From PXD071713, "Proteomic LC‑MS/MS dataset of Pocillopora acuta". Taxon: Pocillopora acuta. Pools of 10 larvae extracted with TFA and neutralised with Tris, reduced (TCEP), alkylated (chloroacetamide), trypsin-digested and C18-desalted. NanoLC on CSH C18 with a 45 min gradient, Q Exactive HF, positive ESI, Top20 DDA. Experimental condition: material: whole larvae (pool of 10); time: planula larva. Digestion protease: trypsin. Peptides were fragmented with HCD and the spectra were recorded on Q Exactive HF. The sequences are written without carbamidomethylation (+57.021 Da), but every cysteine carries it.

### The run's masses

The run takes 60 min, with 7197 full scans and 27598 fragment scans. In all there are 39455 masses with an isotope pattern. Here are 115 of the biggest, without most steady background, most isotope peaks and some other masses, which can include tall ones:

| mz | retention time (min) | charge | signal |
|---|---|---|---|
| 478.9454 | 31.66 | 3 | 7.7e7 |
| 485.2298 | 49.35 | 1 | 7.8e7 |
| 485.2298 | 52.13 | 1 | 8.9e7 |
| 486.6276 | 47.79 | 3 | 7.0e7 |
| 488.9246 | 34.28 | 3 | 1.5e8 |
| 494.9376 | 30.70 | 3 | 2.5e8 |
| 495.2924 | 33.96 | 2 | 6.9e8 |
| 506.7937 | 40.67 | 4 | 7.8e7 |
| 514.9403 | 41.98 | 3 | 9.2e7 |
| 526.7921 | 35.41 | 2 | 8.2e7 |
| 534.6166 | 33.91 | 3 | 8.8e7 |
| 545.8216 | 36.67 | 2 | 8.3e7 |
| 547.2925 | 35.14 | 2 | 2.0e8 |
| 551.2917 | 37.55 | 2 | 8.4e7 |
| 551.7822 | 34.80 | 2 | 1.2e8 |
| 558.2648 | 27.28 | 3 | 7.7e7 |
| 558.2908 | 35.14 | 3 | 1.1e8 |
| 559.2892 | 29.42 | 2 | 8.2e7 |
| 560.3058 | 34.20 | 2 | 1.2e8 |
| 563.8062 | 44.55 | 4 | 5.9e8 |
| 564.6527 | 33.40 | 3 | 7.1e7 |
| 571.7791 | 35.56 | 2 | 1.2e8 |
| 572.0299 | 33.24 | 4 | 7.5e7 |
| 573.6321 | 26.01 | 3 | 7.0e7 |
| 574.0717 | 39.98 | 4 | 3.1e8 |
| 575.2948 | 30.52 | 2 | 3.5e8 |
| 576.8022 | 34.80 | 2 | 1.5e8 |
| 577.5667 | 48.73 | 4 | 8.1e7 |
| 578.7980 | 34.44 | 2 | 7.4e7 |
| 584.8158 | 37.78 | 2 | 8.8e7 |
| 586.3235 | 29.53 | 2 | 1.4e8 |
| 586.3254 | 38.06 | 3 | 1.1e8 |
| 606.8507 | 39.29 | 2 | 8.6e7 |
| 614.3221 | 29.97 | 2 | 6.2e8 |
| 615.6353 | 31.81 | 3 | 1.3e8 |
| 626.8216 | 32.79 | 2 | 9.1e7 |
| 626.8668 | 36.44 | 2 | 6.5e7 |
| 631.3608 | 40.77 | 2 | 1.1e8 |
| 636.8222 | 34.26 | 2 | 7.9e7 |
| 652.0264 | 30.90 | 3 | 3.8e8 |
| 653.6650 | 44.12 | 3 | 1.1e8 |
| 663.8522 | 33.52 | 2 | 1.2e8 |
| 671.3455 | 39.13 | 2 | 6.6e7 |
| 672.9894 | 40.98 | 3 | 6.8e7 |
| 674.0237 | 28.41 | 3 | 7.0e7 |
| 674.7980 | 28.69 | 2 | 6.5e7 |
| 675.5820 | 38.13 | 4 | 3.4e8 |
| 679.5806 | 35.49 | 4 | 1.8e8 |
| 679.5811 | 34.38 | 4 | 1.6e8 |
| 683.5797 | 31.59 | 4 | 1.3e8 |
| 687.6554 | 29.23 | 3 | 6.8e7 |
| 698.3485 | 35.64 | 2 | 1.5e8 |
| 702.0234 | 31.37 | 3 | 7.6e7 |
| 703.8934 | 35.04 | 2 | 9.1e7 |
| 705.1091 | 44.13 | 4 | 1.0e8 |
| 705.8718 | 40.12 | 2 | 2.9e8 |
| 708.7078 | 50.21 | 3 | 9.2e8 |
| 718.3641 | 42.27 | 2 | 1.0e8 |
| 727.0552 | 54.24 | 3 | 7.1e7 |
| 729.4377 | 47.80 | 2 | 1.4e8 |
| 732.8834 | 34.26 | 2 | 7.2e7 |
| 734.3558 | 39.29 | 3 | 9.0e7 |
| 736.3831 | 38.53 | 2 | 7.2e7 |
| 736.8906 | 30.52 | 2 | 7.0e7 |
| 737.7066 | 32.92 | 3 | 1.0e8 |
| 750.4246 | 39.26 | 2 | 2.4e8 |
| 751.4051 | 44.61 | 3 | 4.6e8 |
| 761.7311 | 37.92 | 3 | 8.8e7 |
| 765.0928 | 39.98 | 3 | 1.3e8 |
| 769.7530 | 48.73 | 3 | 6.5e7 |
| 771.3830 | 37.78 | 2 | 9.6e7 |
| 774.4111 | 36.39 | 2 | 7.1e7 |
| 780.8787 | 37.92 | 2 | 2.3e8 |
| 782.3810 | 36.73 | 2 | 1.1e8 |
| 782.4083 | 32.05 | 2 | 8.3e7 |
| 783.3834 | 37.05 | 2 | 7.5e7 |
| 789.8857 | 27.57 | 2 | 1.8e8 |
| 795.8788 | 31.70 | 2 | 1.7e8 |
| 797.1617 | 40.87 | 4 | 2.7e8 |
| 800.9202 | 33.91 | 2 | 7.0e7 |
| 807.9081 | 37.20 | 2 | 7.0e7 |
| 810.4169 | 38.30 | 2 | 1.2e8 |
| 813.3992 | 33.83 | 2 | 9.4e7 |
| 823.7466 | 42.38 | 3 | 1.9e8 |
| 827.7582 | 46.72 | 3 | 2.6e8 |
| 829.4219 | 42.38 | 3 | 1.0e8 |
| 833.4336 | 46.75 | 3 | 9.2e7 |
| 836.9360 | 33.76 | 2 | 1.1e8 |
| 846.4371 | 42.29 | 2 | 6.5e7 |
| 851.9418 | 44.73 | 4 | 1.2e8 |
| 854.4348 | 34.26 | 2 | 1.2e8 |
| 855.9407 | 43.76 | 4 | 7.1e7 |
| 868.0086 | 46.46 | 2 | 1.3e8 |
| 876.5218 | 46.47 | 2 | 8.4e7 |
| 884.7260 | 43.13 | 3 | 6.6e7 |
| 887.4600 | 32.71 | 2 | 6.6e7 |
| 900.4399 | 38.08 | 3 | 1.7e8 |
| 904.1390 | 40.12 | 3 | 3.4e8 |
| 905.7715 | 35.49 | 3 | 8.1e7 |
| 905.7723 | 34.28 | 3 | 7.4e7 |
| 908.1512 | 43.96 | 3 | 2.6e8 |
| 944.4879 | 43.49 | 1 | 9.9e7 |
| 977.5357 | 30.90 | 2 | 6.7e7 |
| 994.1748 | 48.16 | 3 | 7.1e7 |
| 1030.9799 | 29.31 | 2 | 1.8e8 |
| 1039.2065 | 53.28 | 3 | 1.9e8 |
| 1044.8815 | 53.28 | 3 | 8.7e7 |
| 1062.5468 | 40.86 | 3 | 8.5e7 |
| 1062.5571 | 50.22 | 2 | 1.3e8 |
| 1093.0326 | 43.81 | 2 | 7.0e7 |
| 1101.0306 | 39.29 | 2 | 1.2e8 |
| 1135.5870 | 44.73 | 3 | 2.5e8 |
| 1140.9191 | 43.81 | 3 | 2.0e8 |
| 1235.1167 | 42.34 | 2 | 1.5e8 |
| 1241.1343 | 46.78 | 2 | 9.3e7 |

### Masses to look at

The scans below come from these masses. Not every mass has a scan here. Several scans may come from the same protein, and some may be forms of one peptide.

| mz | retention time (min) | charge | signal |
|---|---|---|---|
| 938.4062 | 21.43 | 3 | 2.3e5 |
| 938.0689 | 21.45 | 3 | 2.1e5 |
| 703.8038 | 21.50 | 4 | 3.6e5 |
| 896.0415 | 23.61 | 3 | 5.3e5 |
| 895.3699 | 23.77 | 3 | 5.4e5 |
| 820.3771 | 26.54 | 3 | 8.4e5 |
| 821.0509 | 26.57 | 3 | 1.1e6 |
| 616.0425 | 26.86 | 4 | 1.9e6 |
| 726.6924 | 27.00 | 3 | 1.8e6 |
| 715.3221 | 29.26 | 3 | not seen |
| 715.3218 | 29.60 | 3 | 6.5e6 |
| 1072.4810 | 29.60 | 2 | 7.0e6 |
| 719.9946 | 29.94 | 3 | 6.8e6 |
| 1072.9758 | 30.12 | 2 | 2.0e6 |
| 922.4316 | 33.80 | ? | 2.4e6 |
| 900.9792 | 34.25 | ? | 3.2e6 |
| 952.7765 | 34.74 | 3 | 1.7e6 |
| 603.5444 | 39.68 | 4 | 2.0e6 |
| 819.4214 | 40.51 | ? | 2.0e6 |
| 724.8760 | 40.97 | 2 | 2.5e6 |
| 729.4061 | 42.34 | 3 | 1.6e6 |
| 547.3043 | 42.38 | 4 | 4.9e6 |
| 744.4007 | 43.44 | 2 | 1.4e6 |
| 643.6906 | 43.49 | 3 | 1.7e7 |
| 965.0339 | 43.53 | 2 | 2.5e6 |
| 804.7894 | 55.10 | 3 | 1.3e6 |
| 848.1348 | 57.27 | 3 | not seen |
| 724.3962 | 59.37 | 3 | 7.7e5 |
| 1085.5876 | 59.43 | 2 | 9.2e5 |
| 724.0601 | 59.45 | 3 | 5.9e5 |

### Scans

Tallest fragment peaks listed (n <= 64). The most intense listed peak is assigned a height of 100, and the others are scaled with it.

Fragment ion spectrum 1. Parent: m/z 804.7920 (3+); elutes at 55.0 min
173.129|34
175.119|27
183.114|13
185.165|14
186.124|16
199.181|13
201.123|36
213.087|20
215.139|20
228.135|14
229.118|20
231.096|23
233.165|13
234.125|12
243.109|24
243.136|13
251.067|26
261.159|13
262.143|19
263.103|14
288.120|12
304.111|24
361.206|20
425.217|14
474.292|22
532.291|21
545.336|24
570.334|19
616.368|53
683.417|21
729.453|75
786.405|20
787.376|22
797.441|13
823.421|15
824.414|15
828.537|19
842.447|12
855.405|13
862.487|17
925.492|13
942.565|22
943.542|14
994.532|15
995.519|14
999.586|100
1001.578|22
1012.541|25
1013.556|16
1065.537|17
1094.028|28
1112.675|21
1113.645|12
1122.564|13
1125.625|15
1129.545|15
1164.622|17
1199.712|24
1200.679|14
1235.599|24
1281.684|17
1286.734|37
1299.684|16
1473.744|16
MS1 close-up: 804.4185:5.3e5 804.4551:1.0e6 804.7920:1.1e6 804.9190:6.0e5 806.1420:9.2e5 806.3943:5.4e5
Best hit: LKEGAAINQSLSSLGNVIAALVDK picked at isotope +1
Posterior probability: 99%
Assignments: internal SL-CO = 173.129; internal SL-H2O = 183.114; internal SL = 201.123; internal IN = 228.135; internal NQ = 243.109; y(2) = 262.143; y(3) = 361.206; y(4) = 474.292; y(5) = 545.336; b(6) = 570.334; y(6) = 616.368; b(7) = 683.417; y(7) = 729.453; b(8) = 797.441; b(9) = 925.492; y(9) = 942.565; b(10)-H2O = 994.532; b(10)-NH3 = 995.519; y(10) = 999.586; b(10) = 1012.541; y(11) = 1112.675; b(11) = 1125.625; y(12) = 1199.712; b(13)-H2O = 1281.684; y(13) = 1286.734; b(13) = 1299.684

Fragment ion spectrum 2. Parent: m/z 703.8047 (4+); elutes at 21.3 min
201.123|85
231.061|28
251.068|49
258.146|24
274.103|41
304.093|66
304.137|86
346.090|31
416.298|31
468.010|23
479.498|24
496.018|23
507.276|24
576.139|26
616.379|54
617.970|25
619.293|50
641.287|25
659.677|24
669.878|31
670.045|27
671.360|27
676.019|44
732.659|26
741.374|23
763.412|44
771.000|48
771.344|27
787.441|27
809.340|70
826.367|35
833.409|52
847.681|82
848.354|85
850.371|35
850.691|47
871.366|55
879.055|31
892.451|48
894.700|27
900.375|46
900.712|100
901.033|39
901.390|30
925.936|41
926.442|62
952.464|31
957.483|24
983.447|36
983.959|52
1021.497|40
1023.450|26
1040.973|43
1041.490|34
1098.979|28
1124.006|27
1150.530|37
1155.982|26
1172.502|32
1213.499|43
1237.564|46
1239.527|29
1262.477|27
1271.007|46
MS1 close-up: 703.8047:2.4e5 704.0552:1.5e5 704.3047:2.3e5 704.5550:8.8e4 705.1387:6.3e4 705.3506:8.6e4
Best hit: ISADDDDDDGEKEGLSEEEM(ox)AELRK
Posterior probability: 99%
Assignments: b(2) = 201.123; internal GLS = 258.146; internal SAD = 274.103; internal DDD = 346.090; y(3) = 416.298; y(5) = 616.379; y(10)^2 = 619.293; y(19)^3 = 732.659; y(6) = 763.412; y(20)^3 = 771.000; y(21)^3 = 809.340; y(22)^3 = 847.681; y(23)^3 = 871.366; y(7) = 892.451; y(24)^3 = 900.375; y(24)^3 M+1 = 900.712; y(16)^2 = 925.936; y(16)^2 M+1 = 926.442; y(17)^2 = 983.447; y(8) = 1021.497; y(18)^2 = 1040.973; y(9) = 1150.530; y(20)^2 = 1155.982; y(21)^2 = 1213.499; y(10) = 1237.564; y(22)^2 = 1271.007

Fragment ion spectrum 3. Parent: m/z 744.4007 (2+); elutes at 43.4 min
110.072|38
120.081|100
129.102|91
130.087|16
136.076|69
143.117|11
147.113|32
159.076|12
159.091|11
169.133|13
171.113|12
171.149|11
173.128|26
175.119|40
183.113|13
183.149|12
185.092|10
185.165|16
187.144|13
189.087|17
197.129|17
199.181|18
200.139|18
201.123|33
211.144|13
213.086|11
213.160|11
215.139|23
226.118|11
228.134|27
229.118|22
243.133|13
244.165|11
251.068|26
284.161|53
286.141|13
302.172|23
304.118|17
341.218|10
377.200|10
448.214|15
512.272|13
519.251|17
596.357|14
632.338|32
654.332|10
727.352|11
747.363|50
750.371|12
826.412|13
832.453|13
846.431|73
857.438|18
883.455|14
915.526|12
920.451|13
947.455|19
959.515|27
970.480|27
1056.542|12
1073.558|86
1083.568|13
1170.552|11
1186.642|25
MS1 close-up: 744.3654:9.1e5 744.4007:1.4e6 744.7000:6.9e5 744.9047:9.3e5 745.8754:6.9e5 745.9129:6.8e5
Best hit: TSLINLVDLAGSER
Posterior probability: 90%
Assignments: y(1) = 175.119; b(2) = 189.087; b(3)-H2O = 284.161; b(3) = 302.172; internal LIN = 341.218; y(4) = 448.214; b(5)-NH3 = 512.272; y(5) = 519.251; y(6) = 632.338; y(7) = 747.363; y(8) = 846.431; y(9) = 959.515; y(10) = 1073.558; y(11) = 1186.642

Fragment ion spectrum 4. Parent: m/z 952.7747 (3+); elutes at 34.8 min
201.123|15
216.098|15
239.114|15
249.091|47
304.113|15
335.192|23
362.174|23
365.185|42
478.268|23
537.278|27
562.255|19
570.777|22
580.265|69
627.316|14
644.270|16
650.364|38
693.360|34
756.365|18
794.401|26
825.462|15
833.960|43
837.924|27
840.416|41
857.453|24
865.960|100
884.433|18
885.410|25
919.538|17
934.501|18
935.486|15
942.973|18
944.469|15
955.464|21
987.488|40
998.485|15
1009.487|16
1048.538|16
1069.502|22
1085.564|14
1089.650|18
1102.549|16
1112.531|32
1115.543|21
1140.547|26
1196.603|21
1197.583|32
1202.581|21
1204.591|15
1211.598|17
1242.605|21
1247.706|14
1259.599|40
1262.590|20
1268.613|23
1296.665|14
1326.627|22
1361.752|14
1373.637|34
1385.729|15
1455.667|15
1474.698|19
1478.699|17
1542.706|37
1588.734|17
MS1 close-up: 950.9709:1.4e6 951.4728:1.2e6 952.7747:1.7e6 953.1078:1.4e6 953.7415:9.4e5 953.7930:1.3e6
Best hit: HTGAGILSM(ox)ANAGANTNGSQFFICTAKT
Posterior probability: 90%
Assignments: internal LS = 201.123; internal NT = 216.098; b(2) = 239.114; b(6) = 537.278; y(5)-H2O = 562.255; b(12)^2 = 570.777; y(5) = 580.265; b(7) = 650.364; y(6) = 693.360; y(7) = 840.416; b(9) = 884.433; y(17)-H2O^2 = 885.410; b(10) = 955.464; y(8) = 987.488; b(11) = 1069.502; y(9) = 1115.543; b(12) = 1140.547; b(13) = 1197.583; y(10) = 1202.581; y(11)-NH3 = 1242.605; y(11) = 1259.599; b(14) = 1268.613; y(12) = 1373.637; y(13) = 1474.698; y(14) = 1588.734

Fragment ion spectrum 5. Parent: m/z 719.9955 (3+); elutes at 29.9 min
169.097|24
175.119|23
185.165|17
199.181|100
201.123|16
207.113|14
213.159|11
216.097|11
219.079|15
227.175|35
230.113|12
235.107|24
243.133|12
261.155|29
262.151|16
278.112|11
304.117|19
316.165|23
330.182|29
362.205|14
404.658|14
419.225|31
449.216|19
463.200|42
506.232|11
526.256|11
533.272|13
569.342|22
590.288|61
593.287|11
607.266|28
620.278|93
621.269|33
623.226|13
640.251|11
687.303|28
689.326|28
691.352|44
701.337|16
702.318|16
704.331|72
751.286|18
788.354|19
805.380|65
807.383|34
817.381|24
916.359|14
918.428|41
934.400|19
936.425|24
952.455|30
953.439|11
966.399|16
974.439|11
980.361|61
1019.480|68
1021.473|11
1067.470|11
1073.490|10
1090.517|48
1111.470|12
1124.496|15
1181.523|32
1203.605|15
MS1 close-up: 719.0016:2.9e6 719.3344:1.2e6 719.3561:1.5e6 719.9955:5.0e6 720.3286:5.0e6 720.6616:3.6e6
Best hit: unassigned

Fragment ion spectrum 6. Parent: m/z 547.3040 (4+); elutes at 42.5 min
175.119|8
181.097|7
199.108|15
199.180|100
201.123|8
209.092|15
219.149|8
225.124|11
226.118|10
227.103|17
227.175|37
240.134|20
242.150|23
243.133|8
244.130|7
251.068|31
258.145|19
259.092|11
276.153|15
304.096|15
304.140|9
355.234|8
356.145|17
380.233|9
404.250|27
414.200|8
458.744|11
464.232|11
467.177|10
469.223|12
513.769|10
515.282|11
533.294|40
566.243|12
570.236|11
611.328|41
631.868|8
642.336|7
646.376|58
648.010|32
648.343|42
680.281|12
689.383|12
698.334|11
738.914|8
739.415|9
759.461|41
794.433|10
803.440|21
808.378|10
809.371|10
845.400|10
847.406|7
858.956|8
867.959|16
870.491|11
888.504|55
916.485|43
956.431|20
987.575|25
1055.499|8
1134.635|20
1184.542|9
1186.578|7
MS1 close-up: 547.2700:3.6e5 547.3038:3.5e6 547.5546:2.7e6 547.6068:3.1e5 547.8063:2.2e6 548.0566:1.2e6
Best hit: ILQPEEVDKFVEIIEKEK
Posterior probability: 99%
Assignments: internal PE-CO = 199.108; a(2) = 199.180; internal PE-H2O = 209.092; internal EI-H2O = 225.124; internal QP = 226.118; internal PE = 227.103; b(2) = 227.175; internal LQ = 242.150; internal EI = 243.133; internal DK = 244.130; y(2)-H2O = 258.145; internal EE = 259.092; y(2) = 276.153; b(3) = 355.234; internal PEE = 356.145; y(6)^2 = 380.233; y(3) = 404.250; y(15)^4 = 458.744; y(4)-H2O = 515.282; y(4) = 533.294; internal PEEVD = 570.236; y(15)^3 = 611.328; y(10)^2 = 631.868; y(5) = 646.376; y(11)^2 = 689.383; internal PEEVDK = 698.334; y(12)^2 = 738.914; y(12)^2 M+1 = 739.415; y(6) = 759.461; y(13)-H2O^2 = 794.433; y(13)^2 = 803.440; y(14)-H2O^2 = 858.956; y(14)^2 = 867.959; y(7)-H2O = 870.491; y(7) = 888.504; y(15)^2 = 916.485; y(8) = 987.575; y(9) = 1134.635

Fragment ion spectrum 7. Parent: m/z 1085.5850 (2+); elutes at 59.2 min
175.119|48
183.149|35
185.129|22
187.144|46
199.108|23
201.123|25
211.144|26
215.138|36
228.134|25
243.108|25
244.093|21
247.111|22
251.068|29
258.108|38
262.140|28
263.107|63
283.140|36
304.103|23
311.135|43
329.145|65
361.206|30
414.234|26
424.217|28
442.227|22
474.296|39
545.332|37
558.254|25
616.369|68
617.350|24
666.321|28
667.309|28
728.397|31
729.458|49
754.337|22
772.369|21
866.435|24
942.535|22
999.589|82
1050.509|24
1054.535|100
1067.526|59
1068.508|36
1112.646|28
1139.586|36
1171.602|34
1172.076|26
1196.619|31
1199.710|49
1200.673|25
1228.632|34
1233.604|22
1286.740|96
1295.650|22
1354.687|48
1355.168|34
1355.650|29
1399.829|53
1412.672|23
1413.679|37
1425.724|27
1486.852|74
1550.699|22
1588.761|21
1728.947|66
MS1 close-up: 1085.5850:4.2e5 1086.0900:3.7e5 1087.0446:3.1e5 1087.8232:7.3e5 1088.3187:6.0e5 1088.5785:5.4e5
Best hit: EGAAINQSLSSLGNVIAALVDK
Posterior probability: 99%
Assignments: internal AI = 185.129; internal SL = 201.123; internal IN = 228.134; internal NQ = 243.108; b(3) = 258.108; y(2) = 262.140; b(4)-H2O = 311.135; b(4) = 329.145; y(3) = 361.206; a(5) = 414.234; b(5)-H2O = 424.217; b(5) = 442.227; y(4) = 474.296; y(5) = 545.332; y(6) = 616.369; b(7)-H2O = 666.321; b(7)-NH3 = 667.309; y(7) = 729.458; b(8)-NH3 = 754.337; b(9)-H2O = 866.435; y(10) = 999.589; y(11) = 1112.646; b(12) = 1171.602; y(12) = 1199.710; b(13) = 1228.632; y(13) = 1286.740; y(14) = 1399.829; y(15) = 1486.852; y(17) = 1728.947

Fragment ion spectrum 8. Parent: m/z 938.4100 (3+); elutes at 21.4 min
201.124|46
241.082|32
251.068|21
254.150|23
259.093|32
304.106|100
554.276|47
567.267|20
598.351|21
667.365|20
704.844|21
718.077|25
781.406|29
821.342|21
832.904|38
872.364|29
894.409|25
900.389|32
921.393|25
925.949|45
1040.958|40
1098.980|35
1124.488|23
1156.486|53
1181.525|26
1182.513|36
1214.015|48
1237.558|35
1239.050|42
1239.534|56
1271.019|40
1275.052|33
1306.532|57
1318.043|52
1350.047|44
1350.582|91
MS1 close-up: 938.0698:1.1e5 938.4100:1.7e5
Best hit: ISADDDDDDGEKEGLSEEEM(ox)AELRK picked at isotope +1
Posterior probability: 90%
Assignments: b(2) = 201.124; b(3)-H2O = 254.150; y(9)-NH3^2 = 567.267; y(5)-H2O = 598.351; y(14)^2 = 832.904; y(16)^2 = 925.949; y(18)^2 = 1040.958; y(10) = 1237.558; y(22)^2 = 1271.019; y(23)^2 = 1306.532; y(24)-CH4SO^2 = 1318.043; y(24)^2 = 1350.047

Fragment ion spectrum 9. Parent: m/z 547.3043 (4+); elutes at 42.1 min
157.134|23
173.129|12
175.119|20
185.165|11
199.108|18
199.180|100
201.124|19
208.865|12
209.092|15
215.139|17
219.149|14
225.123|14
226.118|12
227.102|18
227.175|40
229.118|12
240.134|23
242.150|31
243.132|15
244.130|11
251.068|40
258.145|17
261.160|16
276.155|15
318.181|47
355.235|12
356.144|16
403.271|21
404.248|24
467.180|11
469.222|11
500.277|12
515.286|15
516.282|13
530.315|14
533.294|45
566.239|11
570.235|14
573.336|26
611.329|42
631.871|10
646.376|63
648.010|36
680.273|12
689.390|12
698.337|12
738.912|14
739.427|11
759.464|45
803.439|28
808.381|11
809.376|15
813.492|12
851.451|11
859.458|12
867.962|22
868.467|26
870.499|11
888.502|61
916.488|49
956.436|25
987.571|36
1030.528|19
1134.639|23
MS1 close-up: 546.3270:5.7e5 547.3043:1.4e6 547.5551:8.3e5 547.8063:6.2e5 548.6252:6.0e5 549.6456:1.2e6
The same precursor as scan 6 and at about the same time. Recurring here: that scan's y(9), y(10)^2, y(11)^2, y(12)^2, y(13)^2, y(14)^2, y(15)^2 and y(15)^3.
Best hit: ILQPEEVDKFVEIIEKEK
Posterior probability: 99%
Assignments: internal PE-CO = 199.108; a(2) = 199.180; internal EV-CO = 201.124; internal PE-H2O = 209.092; internal EI-CO = 215.139; internal EI-H2O = 225.123; internal QP = 226.118; internal PE = 227.102; b(2) = 227.175; internal EV = 229.118; internal LQ = 242.150; internal EI = 243.132; internal DK = 244.130; y(2)-H2O = 258.145; y(2) = 276.155; b(3) = 355.235; internal PEE = 356.144; y(3) = 404.248; y(4)-H2O = 515.286; y(4) = 533.294; y(15)^3 = 611.329; y(10)^2 = 631.871; y(5) = 646.376; y(11)^2 = 689.390; internal PEEVDK = 698.337; y(12)^2 = 738.912; y(6) = 759.464; y(13)^2 = 803.439; y(14)^2 = 867.962; y(14)^2 M+1 = 868.467; y(7)-H2O = 870.499; y(7) = 888.502; y(15)^2 = 916.488; y(8) = 987.571; y(9) = 1134.639

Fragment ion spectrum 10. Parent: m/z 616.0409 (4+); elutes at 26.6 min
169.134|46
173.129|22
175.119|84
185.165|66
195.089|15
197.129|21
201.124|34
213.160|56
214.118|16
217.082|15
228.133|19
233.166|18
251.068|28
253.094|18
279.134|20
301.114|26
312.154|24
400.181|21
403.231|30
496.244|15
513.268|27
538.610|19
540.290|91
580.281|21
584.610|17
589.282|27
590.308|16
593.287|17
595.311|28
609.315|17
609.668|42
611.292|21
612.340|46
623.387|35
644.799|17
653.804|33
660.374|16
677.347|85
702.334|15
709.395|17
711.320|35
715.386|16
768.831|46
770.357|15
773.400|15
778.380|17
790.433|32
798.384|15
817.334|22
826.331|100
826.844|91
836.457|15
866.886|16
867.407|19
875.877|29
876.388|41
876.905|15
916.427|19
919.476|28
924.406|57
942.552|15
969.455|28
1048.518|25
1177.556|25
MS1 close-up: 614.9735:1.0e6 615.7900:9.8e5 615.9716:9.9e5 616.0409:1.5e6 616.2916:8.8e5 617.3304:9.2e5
Best hit: VLVNGEPVDDDEEEELHHLDR picked at isotope +2
Posterior probability: 98%
Assignments: internal PV-CO = 169.134; y(1) = 175.119; a(2) = 185.165; internal PV = 197.129; b(2) = 213.160; internal VN = 214.118; internal NGE = 301.114; internal PVD = 312.154; internal VNGE = 400.181; y(3) = 403.231; y(4) = 540.290; y(9)-H2O^2 = 580.281; y(9)^2 = 589.282; b(6)-NH3 = 595.311; b(6) = 612.340; y(10)-H2O^2 = 644.799; y(10)^2 = 653.804; y(5) = 677.347; b(7) = 709.395; y(11)^2 = 711.320; y(12)^2 = 768.831; y(6)-NH3 = 773.400; y(6) = 790.433; y(13)-H2O^2 = 817.334; y(14)-H2O^2 = 866.886; y(14)^2 = 875.877; y(7) = 919.476; y(15)^2 = 924.406; y(8) = 1048.518; y(9) = 1177.556

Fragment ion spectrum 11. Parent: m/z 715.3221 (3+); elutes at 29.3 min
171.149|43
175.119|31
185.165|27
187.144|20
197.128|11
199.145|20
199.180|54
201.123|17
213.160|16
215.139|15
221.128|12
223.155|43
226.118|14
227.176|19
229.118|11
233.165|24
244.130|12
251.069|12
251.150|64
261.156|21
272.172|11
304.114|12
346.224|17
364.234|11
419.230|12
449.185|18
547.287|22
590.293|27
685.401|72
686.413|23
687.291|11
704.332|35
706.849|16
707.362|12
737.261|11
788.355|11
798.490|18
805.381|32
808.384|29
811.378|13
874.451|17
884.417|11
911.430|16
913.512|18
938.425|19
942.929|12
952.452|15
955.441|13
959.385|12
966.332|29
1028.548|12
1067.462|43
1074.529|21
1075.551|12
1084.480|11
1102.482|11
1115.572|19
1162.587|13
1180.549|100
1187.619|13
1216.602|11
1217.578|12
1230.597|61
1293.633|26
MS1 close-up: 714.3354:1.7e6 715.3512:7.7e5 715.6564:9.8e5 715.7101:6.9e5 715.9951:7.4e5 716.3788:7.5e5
Best hit: IIPGFM(ox)CQGGDFTNGNGTGGK
Posterior probability: 90%
Assignments: a(2) = 199.180; b(2) = 227.176; y(3)-NH3 = 244.130; y(3) = 261.156; y(5) = 419.230; internal PGFM(ox) = 449.185; y(7) = 590.293; y(8) = 704.332; y(9)-NH3 = 788.355; y(9) = 805.381; y(10) = 952.452; y(19)^2 = 959.385; y(11) = 1067.462
Apparently also in the isolation window: HLIEEFDIGSDR (2+), giving y(1) = 175.119; b(2) = 251.150; b(3) = 364.234; y(5) = 547.287; b(7) = 884.417; y(8) = 938.425; y(10) = 1180.549; y(11) = 1293.633

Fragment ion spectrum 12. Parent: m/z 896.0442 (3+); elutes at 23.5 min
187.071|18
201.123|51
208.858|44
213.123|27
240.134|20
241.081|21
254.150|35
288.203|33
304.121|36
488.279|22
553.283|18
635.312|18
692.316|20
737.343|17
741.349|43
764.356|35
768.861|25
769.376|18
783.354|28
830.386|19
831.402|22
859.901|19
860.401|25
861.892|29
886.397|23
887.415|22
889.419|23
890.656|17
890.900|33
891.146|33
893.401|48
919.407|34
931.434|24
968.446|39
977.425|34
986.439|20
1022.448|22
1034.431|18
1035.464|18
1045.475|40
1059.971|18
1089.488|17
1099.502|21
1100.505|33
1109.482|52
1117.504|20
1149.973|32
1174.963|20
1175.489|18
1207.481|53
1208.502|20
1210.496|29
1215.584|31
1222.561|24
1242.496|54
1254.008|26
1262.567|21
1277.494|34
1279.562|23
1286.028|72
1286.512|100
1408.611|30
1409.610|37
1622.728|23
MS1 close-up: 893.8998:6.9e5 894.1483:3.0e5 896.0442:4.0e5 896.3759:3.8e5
Best hit: ISADDDDDDGEKEGLSEEEM(ox)AELR picked at isotope +2
Posterior probability: 99%
Assignments: b(2) = 201.123; b(3)-H2O = 254.150; y(2) = 288.203; y(4) = 488.279; y(5) = 635.312; y(6) = 764.356; y(13)^2 = 768.861; y(15)^2 = 861.892; y(7) = 893.401; y(16)^2 = 919.407; y(8) = 1022.448; y(18)^2 = 1034.431; y(9)-CH4SO = 1045.475; y(9) = 1109.482; y(22)-CH4SO^2 = 1210.496; y(11)-CH4SO = 1215.584; y(10) = 1222.561; y(22)^2 = 1242.496; y(23)-CH4SO^2 = 1254.008; y(11)-NH3 = 1262.567; y(23)-NH3^2 = 1277.494; y(11) = 1279.562; y(23)^2 = 1286.028; y(12) = 1408.611; y(12) M+1 = 1409.610

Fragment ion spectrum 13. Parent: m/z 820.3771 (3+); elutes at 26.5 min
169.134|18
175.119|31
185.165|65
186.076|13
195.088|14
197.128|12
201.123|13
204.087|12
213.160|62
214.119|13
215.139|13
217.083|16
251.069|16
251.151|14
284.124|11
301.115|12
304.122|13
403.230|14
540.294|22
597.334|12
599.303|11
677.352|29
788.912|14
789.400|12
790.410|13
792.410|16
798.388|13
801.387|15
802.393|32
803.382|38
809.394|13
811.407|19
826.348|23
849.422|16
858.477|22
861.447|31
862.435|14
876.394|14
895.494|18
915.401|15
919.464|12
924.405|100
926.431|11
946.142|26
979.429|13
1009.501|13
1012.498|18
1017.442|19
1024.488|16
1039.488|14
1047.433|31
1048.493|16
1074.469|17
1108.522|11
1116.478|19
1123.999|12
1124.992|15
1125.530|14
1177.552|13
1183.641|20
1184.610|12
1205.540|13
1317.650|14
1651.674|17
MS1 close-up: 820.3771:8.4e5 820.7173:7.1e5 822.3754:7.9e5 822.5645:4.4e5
Best hit: VLVNGEPVDDDEEEELHHLDR
Posterior probability: 90%
Assignments: y(1) = 175.119; a(2) = 185.165; b(2) = 213.160; internal GEP = 284.124; internal NGE = 301.115; y(3) = 403.230; y(4) = 540.294; y(5) = 677.352; y(13)^2 = 826.348; y(15)-H2O^2 = 915.401; y(7) = 919.464; y(15)^2 = 924.405; y(17)^2 = 1017.442; y(18)^2 = 1074.469; y(19)^2 = 1123.999; y(9) = 1177.552; y(13) = 1651.674

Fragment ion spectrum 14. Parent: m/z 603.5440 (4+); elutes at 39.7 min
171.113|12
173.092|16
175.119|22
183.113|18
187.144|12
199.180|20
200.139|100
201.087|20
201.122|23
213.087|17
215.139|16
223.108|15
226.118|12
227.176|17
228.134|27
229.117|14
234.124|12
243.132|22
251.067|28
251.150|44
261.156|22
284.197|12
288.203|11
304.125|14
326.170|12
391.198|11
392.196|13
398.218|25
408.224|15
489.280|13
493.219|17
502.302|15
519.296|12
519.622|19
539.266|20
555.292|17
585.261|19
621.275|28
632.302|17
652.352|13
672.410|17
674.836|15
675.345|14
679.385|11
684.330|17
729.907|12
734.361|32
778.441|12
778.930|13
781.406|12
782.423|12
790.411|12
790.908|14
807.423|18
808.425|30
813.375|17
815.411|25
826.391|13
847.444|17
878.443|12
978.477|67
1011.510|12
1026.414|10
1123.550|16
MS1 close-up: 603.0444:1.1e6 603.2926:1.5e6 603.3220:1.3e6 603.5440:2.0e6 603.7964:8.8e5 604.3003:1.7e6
Best hit: LHFLTADGDHLQFTEEFFNK picked at isotope +2
Posterior probability: 90%
Assignments: b(2) = 251.150; y(2) = 261.156; y(3)-NH3 = 391.198; b(3) = 398.218; y(3) = 408.224; y(4) = 555.292; b(12)^2 = 674.836; y(5) = 684.330; y(6) = 813.375

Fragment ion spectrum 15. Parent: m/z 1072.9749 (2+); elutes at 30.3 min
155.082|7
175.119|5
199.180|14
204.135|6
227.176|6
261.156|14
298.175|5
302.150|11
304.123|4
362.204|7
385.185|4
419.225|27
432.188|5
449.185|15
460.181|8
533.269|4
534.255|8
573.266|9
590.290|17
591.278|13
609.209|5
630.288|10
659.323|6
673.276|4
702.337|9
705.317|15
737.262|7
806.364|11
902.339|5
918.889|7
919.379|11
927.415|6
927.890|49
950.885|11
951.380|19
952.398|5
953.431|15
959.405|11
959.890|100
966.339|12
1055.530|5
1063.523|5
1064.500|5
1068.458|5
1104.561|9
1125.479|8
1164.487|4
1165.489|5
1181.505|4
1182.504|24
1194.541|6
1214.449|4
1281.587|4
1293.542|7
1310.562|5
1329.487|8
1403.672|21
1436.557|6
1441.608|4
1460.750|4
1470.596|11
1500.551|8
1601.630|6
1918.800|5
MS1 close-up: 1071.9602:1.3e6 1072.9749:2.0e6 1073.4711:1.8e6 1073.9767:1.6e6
Against scan 11, this peptide measures about 0.99 Da heavier. Recurring here: that scan's b(2), y(3) and y(5). Moved by the same mass: scan 11's y(7) to 591.278, y(8) to 705.317, y(9) to 806.364, y(10) to 953.431, y(11) to 1068.458.
Best hit: IIP(ox)GFMCQGGDFTNGN(deam)GTGGK
Posterior probability: 60%
Alternative assignments: IIPGFM(ox)CQGGDFTN(deam)GNGTGGK (30%); IIPGFM(ox)CQGGDFTNGN(deam)GTGGK (5%)
The peaks do not settle the modification site.
Assignments (top candidate): a(2) = 199.180; y(2) = 204.135; b(2) = 227.176; y(3) = 261.156; y(4) = 362.204; y(5) = 419.225; internal P(ox)GFM = 449.185; y(6) = 534.255; y(7)-H2O = 573.266; y(7) = 591.278; y(8) = 705.317; y(9) = 806.364; y(19)-H2O^2 = 950.885; y(19)-NH3^2 = 951.380; y(10) = 953.431; y(19)^2 = 959.890; y(11) = 1068.458; y(12) = 1125.479; y(13)-H2O = 1164.487; y(13)-NH3 = 1165.489; y(13) = 1182.504; y(14)-NH3 = 1293.542; y(14) = 1310.562; y(15) = 1470.596; y(16) = 1601.630

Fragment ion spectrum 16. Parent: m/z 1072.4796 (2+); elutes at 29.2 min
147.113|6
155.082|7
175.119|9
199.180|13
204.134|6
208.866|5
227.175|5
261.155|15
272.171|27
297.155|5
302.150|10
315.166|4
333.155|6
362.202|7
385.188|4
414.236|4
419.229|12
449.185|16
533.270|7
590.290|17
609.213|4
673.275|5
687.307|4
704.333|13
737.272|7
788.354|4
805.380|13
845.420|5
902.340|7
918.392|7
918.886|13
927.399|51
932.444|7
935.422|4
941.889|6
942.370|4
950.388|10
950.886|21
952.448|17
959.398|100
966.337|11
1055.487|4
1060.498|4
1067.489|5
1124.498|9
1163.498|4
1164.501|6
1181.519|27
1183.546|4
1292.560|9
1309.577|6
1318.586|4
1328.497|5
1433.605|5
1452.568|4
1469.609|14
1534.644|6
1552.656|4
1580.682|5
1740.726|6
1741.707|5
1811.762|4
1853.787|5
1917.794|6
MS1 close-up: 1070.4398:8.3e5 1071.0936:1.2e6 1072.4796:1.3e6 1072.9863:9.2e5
The same neutral mass as scan 11, in a different charge state and at about the same time. Recurring here: that scan's b(2), y(3), y(5), y(7), y(8), y(9), y(10) and y(19)^2.
Best hit: IIPGFM(ox)CQGGDFTNGNGTGGK
Posterior probability: 98%
Assignments: y(1) = 147.113; internal PG = 155.082; a(2) = 199.180; y(2) = 204.134; b(2) = 227.175; y(3) = 261.155; internal PGF = 302.150; y(4) = 362.202; y(5) = 419.229; internal PGFM(ox) = 449.185; y(6) = 533.270; y(7) = 590.290; internal PGFM(ox)C = 609.213; y(8)-NH3 = 687.307; y(8) = 704.333; internal PGFM(ox)CQ = 737.272; y(9)-NH3 = 788.354; y(9) = 805.380; y(19)-CH4SO^2 = 927.399; y(10)-NH3 = 935.422; y(19)-H2O^2 = 950.388; y(19)-NH3^2 = 950.886; y(10) = 952.448; y(19)^2 = 959.398; y(12) = 1124.498; y(13)-H2O = 1163.498; y(13)-NH3 = 1164.501; y(13) = 1181.519; y(14)-NH3 = 1292.560; y(14) = 1309.577; y(15) = 1469.609; y(16)-CH4SO = 1552.656; y(19)-CH4SO = 1853.787; y(19) = 1917.794
Apparently also in the isolation window: NAFACFDEEQSGQLQEDR (2+), giving y(1) = 175.119; b(3) = 333.155; y(8) = 932.444; y(9) = 1060.498; y(11) = 1318.586; y(13) = 1580.682; y(14) = 1740.726; y(15) = 1811.762

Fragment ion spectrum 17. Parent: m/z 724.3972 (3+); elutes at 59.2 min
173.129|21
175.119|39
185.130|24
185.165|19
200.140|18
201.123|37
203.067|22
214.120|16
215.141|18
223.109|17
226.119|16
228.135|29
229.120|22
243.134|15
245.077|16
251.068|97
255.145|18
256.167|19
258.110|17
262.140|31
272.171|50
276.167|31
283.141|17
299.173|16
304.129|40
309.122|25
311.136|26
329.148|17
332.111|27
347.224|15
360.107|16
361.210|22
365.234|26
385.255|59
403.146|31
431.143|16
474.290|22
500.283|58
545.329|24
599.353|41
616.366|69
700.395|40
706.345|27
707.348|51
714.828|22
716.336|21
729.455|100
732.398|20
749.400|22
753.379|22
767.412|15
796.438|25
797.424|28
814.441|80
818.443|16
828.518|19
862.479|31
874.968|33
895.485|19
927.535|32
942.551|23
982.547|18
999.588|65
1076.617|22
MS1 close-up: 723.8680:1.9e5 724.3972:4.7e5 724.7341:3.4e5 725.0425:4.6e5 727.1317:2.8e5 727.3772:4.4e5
Best hit: EGAAINQSLSSLGNVIAALVDK picked at isotope +1
Posterior probability: 95%
Assignments: internal AAI = 256.167; b(3) = 258.110; y(2) = 262.140; internal AIN = 299.173; b(4)-H2O = 311.136; b(4) = 329.148; y(3) = 361.210; y(7)^2 = 365.234; y(4) = 474.290; y(5) = 545.329; y(6) = 616.366; y(7) = 729.455; y(8) = 828.518; y(9) = 942.551; y(10)-NH3 = 982.547; y(10) = 999.588

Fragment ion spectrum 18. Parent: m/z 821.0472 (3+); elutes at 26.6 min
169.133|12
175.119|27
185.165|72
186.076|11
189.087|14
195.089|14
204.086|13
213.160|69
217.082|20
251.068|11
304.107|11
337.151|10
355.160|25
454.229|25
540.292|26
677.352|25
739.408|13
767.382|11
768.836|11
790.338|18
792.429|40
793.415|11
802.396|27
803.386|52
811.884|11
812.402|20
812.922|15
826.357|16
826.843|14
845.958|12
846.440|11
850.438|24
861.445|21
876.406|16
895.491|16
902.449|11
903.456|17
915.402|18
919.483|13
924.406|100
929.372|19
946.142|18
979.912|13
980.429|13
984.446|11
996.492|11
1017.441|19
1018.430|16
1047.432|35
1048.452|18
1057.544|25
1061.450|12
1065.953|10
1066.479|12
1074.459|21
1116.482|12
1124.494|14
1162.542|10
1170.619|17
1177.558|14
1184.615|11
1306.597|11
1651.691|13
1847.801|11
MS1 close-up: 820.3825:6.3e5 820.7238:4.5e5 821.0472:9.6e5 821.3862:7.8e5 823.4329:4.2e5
Best hit: VLVN(deam)GEPVDDDEEEELHHLDR picked at isotope +1
Posterior probability: 55%
Alternative assignments: VLVNGEPVDDDEEEELHHLDR picked at isotope +2 (35%)
The extra dalton could be deamidation or an isotope peak.
Assignments (top candidate): y(1) = 175.119; a(2) = 185.165; b(2) = 213.160; y(4) = 540.292; y(5) = 677.352; y(12)^2 = 768.836; b(8)-NH3 = 792.429; y(13)^2 = 826.357; y(7)-NH3 = 902.449; y(7)-NH3 M+1 = 903.456; y(15)-H2O^2 = 915.402; y(7) = 919.483; y(15)^2 = 924.406; y(16)-H2O^2 = 979.912; y(16)-NH3^2 = 980.429; y(17)^2 = 1017.441; y(18)-H2O^2 = 1065.953; y(19)^2 = 1124.494; y(9) = 1177.558; y(10) = 1306.597; y(13) = 1651.691; y(15) = 1847.801

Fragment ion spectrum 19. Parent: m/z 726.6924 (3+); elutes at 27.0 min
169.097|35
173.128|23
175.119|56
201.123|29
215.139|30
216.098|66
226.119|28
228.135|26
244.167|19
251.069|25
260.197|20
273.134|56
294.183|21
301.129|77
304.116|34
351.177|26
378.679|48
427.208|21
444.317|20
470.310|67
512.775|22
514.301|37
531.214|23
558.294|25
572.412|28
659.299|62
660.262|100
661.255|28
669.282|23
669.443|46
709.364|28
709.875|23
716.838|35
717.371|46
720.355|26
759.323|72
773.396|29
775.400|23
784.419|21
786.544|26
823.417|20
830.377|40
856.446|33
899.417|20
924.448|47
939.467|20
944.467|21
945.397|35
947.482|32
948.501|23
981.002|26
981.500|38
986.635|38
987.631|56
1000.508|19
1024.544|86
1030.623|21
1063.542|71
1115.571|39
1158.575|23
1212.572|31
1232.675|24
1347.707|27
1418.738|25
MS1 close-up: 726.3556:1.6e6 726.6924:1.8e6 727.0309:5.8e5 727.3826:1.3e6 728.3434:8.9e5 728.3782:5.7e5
Best hit: HYTEEVADSDDETIKLAIK picked at isotope +1
Posterior probability: 99%
Assignments: y(2) = 260.197; a(2) = 273.134; b(2) = 301.129; y(4) = 444.317; b(4) = 531.214; y(5) = 572.412; b(5) = 660.262; y(13)^2 = 709.875; parent-H2O^3 = 720.355; b(6) = 759.323; y(7) = 786.544; b(7) = 830.377; b(8) = 945.397; y(9) = 1030.623; y(11) = 1232.675; y(12) = 1347.707; y(13) = 1418.738

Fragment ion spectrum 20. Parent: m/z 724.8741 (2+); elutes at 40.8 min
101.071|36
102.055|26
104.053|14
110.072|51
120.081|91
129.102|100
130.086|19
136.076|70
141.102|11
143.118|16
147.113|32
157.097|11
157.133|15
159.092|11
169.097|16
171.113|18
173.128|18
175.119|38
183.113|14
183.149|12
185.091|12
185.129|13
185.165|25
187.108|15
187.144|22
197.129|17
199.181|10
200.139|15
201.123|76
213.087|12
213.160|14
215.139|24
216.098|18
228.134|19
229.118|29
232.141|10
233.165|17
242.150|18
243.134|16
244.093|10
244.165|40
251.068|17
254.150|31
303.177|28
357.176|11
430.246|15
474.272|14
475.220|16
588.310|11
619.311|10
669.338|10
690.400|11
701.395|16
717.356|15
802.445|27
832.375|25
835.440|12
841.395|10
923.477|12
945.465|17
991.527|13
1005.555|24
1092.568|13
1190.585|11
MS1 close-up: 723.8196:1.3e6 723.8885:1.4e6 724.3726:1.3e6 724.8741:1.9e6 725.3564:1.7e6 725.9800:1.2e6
Best hit: DLQTGVEYLWPK
Posterior probability: 99%
Assignments: imm. Q = 101.071; imm. E = 102.055; y(1)-H2O = 129.102; y(1)-NH3 = 130.086; imm. Y = 136.076; y(1) = 147.113; imm. W = 159.092; a(2) = 201.123; b(2) = 229.118; y(2) = 244.165; b(3) = 357.176; y(3) = 430.246; y(6) = 835.440; y(8) = 991.527; y(9) = 1092.568

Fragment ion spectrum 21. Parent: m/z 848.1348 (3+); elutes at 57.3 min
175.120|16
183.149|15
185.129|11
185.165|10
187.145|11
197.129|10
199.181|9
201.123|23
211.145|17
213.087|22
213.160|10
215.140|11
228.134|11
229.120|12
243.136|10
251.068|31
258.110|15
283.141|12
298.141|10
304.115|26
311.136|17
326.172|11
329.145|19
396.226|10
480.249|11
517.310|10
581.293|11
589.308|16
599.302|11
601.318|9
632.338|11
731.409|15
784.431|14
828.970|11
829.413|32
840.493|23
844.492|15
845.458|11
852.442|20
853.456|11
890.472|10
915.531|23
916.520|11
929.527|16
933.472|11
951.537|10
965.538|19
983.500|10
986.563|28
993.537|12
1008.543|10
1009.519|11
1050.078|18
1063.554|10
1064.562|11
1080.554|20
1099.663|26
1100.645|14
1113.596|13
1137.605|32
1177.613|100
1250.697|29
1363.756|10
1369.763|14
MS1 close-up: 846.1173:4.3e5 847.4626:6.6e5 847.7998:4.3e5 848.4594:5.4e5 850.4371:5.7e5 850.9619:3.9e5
Best hit: EGAAINQSLSSLGNVIAALVDKANGK picked at isotope +2
Posterior probability: 90%
Assignments: b(3) = 258.110; b(4)-H2O = 311.136; b(4) = 329.145; y(5) = 517.310; y(6) = 632.338; y(7) = 731.409; y(17)^2 = 828.970; y(8) = 844.492; y(9) = 915.531; y(10) = 986.563; y(21)^2 = 1050.078; y(11) = 1099.663; y(14) = 1369.763

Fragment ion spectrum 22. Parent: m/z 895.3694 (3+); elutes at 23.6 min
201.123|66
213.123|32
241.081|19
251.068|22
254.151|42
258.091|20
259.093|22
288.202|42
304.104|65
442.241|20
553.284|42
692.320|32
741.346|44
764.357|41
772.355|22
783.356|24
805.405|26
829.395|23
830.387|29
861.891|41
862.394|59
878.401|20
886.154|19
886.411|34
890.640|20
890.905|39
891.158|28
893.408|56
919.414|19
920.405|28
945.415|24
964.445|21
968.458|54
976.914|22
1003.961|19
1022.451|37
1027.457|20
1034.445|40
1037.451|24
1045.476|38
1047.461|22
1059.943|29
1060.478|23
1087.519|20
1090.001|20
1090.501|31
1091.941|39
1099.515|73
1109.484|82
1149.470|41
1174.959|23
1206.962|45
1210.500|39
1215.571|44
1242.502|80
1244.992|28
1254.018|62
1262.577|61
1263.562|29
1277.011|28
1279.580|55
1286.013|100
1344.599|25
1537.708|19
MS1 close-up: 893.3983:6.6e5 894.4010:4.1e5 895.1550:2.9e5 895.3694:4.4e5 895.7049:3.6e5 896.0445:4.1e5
Compared with scan 2, this peptide measures about 128.10 Da lighter. Recurring here: that scan's b(2). Moved by the same mass, divided by the ion's charge: scan 2's y(3) to 288.202 (y(2) here), y(7) to 764.357 (y(6) here), y(8) to 893.408 (y(7) here), y(10) to 1109.484 (y(9) here), y(16)^2 to 861.891 (y(15)^2 here).
Best hit: ISADDDDDDGEKEGLSEEEM(ox)AELR
Posterior probability: 99%
Assignments: b(2) = 201.123; internal EE-H2O = 241.081; b(3)-H2O = 254.151; internal EE = 259.093; y(2) = 288.202; y(6) = 764.357; y(15)^2 = 861.891; y(15)^2 M+1 = 862.394; y(7) = 893.408; y(16)^2 = 919.414; y(17)^2 = 976.914; y(8) = 1022.451; y(18)^2 = 1034.445; y(9)-CH4SO = 1045.476; y(19)^2 = 1091.941; y(9) = 1109.484; y(20)^2 = 1149.470; y(21)^2 = 1206.962; y(22)-CH4SO^2 = 1210.500; y(22)^2 = 1242.502; y(23)-CH4SO^2 = 1254.018; y(11)-NH3 = 1262.577; y(23)-H2O^2 = 1277.011; y(11) = 1279.580; y(23)^2 = 1286.013

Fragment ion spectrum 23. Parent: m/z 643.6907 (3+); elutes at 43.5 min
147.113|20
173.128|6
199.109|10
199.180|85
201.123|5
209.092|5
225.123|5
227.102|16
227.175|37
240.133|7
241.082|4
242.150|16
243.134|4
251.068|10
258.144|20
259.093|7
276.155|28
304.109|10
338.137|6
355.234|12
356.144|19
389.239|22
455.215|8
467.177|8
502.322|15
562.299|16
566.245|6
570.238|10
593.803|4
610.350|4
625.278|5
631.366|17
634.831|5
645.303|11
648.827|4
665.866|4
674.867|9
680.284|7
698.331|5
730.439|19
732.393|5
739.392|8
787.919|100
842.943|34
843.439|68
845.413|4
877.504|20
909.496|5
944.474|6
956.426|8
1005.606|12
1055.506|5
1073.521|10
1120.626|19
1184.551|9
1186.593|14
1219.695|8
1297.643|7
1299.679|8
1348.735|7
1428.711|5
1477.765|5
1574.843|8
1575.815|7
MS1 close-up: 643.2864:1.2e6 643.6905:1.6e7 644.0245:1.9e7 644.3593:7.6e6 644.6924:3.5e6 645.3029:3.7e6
Compared with scan 6, this peptide measures about 257.14 Da lighter. Recurring here: that scan's b(2), b(3) and y(2). Shifted by that mass: scan 6's y(3) to 147.113 (y(1) here), y(5) to 389.239 (y(3) here), y(6) to 502.322 (y(4) here), y(7) to 631.366 (y(5) here), y(8) to 730.439 (y(6) here).
Best hit: ILQPEEVDKFVEIIEK
Posterior probability: 99%
Assignments: y(1) = 147.113; internal PE-CO = 199.109; a(2) = 199.180; internal PE-H2O = 209.092; internal EI-H2O = 225.123; internal PE = 227.102; b(2) = 227.175; internal EE-H2O = 241.082; internal LQ = 242.150; internal EI = 243.134; y(2)-H2O = 258.144; internal EE = 259.093; y(2) = 276.155; internal PEE-H2O = 338.137; b(3) = 355.234; internal PEE = 356.144; y(3) = 389.239; internal PEEV = 455.215; y(4) = 502.322; internal PEEVD = 570.238; y(10)^2 = 610.350; y(5) = 631.366; y(11)-H2O^2 = 665.866; y(11)^2 = 674.867; internal PEEVDK = 698.331; y(6) = 730.439; y(12)^2 = 739.392; y(13)^2 = 787.919; y(14)-H2O^2 = 842.943; y(14)-NH3^2 = 843.439; y(7) = 877.504; y(8) = 1005.606; y(9) = 1120.626; y(10) = 1219.695; y(11) = 1348.735; y(12) = 1477.765; y(13) = 1574.843

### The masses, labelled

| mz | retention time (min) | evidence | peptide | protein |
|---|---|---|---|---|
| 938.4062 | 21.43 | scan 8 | ISADDDDDDGEKEGLSEEEM(ox)AELRK picked at isotope +1 | Kinesin-like protein 6 (A0AAU9WUQ9) |
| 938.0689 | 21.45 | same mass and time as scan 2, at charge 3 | ISADDDDDDGEKEGLSEEEM(ox)AELRK | Kinesin-like protein 6 (A0AAU9WUQ9) |
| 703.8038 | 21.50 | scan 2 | ISADDDDDDGEKEGLSEEEM(ox)AELRK | Kinesin-like protein 6 (A0AAU9WUQ9) |
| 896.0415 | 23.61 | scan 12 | ISADDDDDDGEKEGLSEEEM(ox)AELR picked at isotope +2 | Kinesin-like protein 6 (A0AAU9WUQ9) |
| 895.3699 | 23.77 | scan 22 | ISADDDDDDGEKEGLSEEEM(ox)AELR | Kinesin-like protein 6 (A0AAU9WUQ9) |
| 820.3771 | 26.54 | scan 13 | VLVNGEPVDDDEEEELHHLDR | Kinesin-like protein 6 (A0AAU9WUQ9) |
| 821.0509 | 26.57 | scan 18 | VLVN(deam)GEPVDDDEEEELHHLDR picked at isotope +1 (uncertain) | Kinesin-like protein 6 (A0AAU9WUQ9) |
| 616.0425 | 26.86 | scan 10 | VLVNGEPVDDDEEEELHHLDR picked at isotope +2 | Kinesin-like protein 6 (A0AAU9WUQ9) |
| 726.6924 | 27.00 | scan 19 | HYTEEVADSDDETIKLAIK picked at isotope +1 | Proteasome subunit alpha type (A0A3M6UKC8) |
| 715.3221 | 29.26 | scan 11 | IIPGFM(ox)CQGGDFTNGNGTGGK | Peptidyl-prolyl cis-trans isomerase (A0A3M6TC95) |
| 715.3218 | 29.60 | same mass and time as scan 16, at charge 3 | IIPGFM(ox)CQGGDFTNGNGTGGK | Peptidyl-prolyl cis-trans isomerase (A0A3M6TC95) |
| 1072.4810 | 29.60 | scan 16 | IIPGFM(ox)CQGGDFTNGNGTGGK | Peptidyl-prolyl cis-trans isomerase (A0A3M6TC95) |
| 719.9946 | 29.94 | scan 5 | unassigned | - |
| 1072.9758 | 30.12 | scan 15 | IIP(ox)GFMCQGGDFTNGN(deam)GTGGK (site uncertain) | Peptidyl-prolyl cis-trans isomerase (A0A3M6TC95) |
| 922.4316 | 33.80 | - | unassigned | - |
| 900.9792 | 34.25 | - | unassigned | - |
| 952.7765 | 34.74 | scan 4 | HTGAGILSM(ox)ANAGANTNGSQFFICTAKT | Peptidyl-prolyl cis-trans isomerase (A0A3M6TC95) |
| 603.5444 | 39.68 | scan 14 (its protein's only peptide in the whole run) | LHFLTADGDHLQFTEEFFNK picked at isotope +2 | Palmitoyl-protein thioesterase 1 (A0AAU9WC20) (rests on one peptide) |
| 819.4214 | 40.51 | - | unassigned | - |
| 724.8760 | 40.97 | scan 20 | DLQTGVEYLWPK | Kinesin-like protein 6 (A0AAU9WUQ9) |
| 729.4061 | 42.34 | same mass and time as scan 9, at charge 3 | ILQPEEVDKFVEIIEKEK | Proteasome subunit alpha type (A0A3M6UKC8) |
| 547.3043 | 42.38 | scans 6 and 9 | ILQPEEVDKFVEIIEKEK | Proteasome subunit alpha type (A0A3M6UKC8) |
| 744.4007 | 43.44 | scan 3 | TSLINLVDLAGSER | Kinesin-like protein 6 (A0AAU9WUQ9) |
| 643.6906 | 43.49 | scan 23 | ILQPEEVDKFVEIIEK | Proteasome subunit alpha type (A0A3M6UKC8) |
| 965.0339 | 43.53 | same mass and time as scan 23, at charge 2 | ILQPEEVDKFVEIIEK | Proteasome subunit alpha type (A0A3M6UKC8) |
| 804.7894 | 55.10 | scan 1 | LKEGAAINQSLSSLGNVIAALVDK picked at isotope +1 | Kinesin-like protein 6 (A0AAU9WUQ9) |
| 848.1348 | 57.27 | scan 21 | EGAAINQSLSSLGNVIAALVDKANGK picked at isotope +2 | Kinesin-like protein 6 (A0AAU9WUQ9) |
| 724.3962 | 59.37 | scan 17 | EGAAINQSLSSLGNVIAALVDK picked at isotope +1 | Kinesin-like protein 6 (A0AAU9WUQ9) |
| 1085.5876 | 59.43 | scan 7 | EGAAINQSLSSLGNVIAALVDK | Kinesin-like protein 6 (A0AAU9WUQ9) |
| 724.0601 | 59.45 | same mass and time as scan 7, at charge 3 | EGAAINQSLSSLGNVIAALVDK | Kinesin-like protein 6 (A0AAU9WUQ9) |

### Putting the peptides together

- Scans 1, 2, 3, 7, 8, 10, 12, 13, 17, 18, 20, 21 and 22: 8 peptides of Kinesin-like protein 6 (PMEA_00012684, A0AAU9WUQ9, Pocillopora meandrina). These scans cover residues 222-235, 246-273, 367-391, 509-529 and 636-647 of its 952 residues.
- Scans 4, 11, 15 and 16: 2 peptides of Peptidyl-prolyl cis-trans isomerase (pdam_00008182, A0A3M6TC95, Pocillopora damicornis). These scans cover residues 56-76 and 92-119 of its 165 residues.
- Scans 6, 9, 19 and 23: 3 peptides of Proteasome subunit alpha type (pdam_00017380, A0A3M6UKC8, Pocillopora damicornis). These scans cover residues 178-196 and 222-239 of its 256 residues.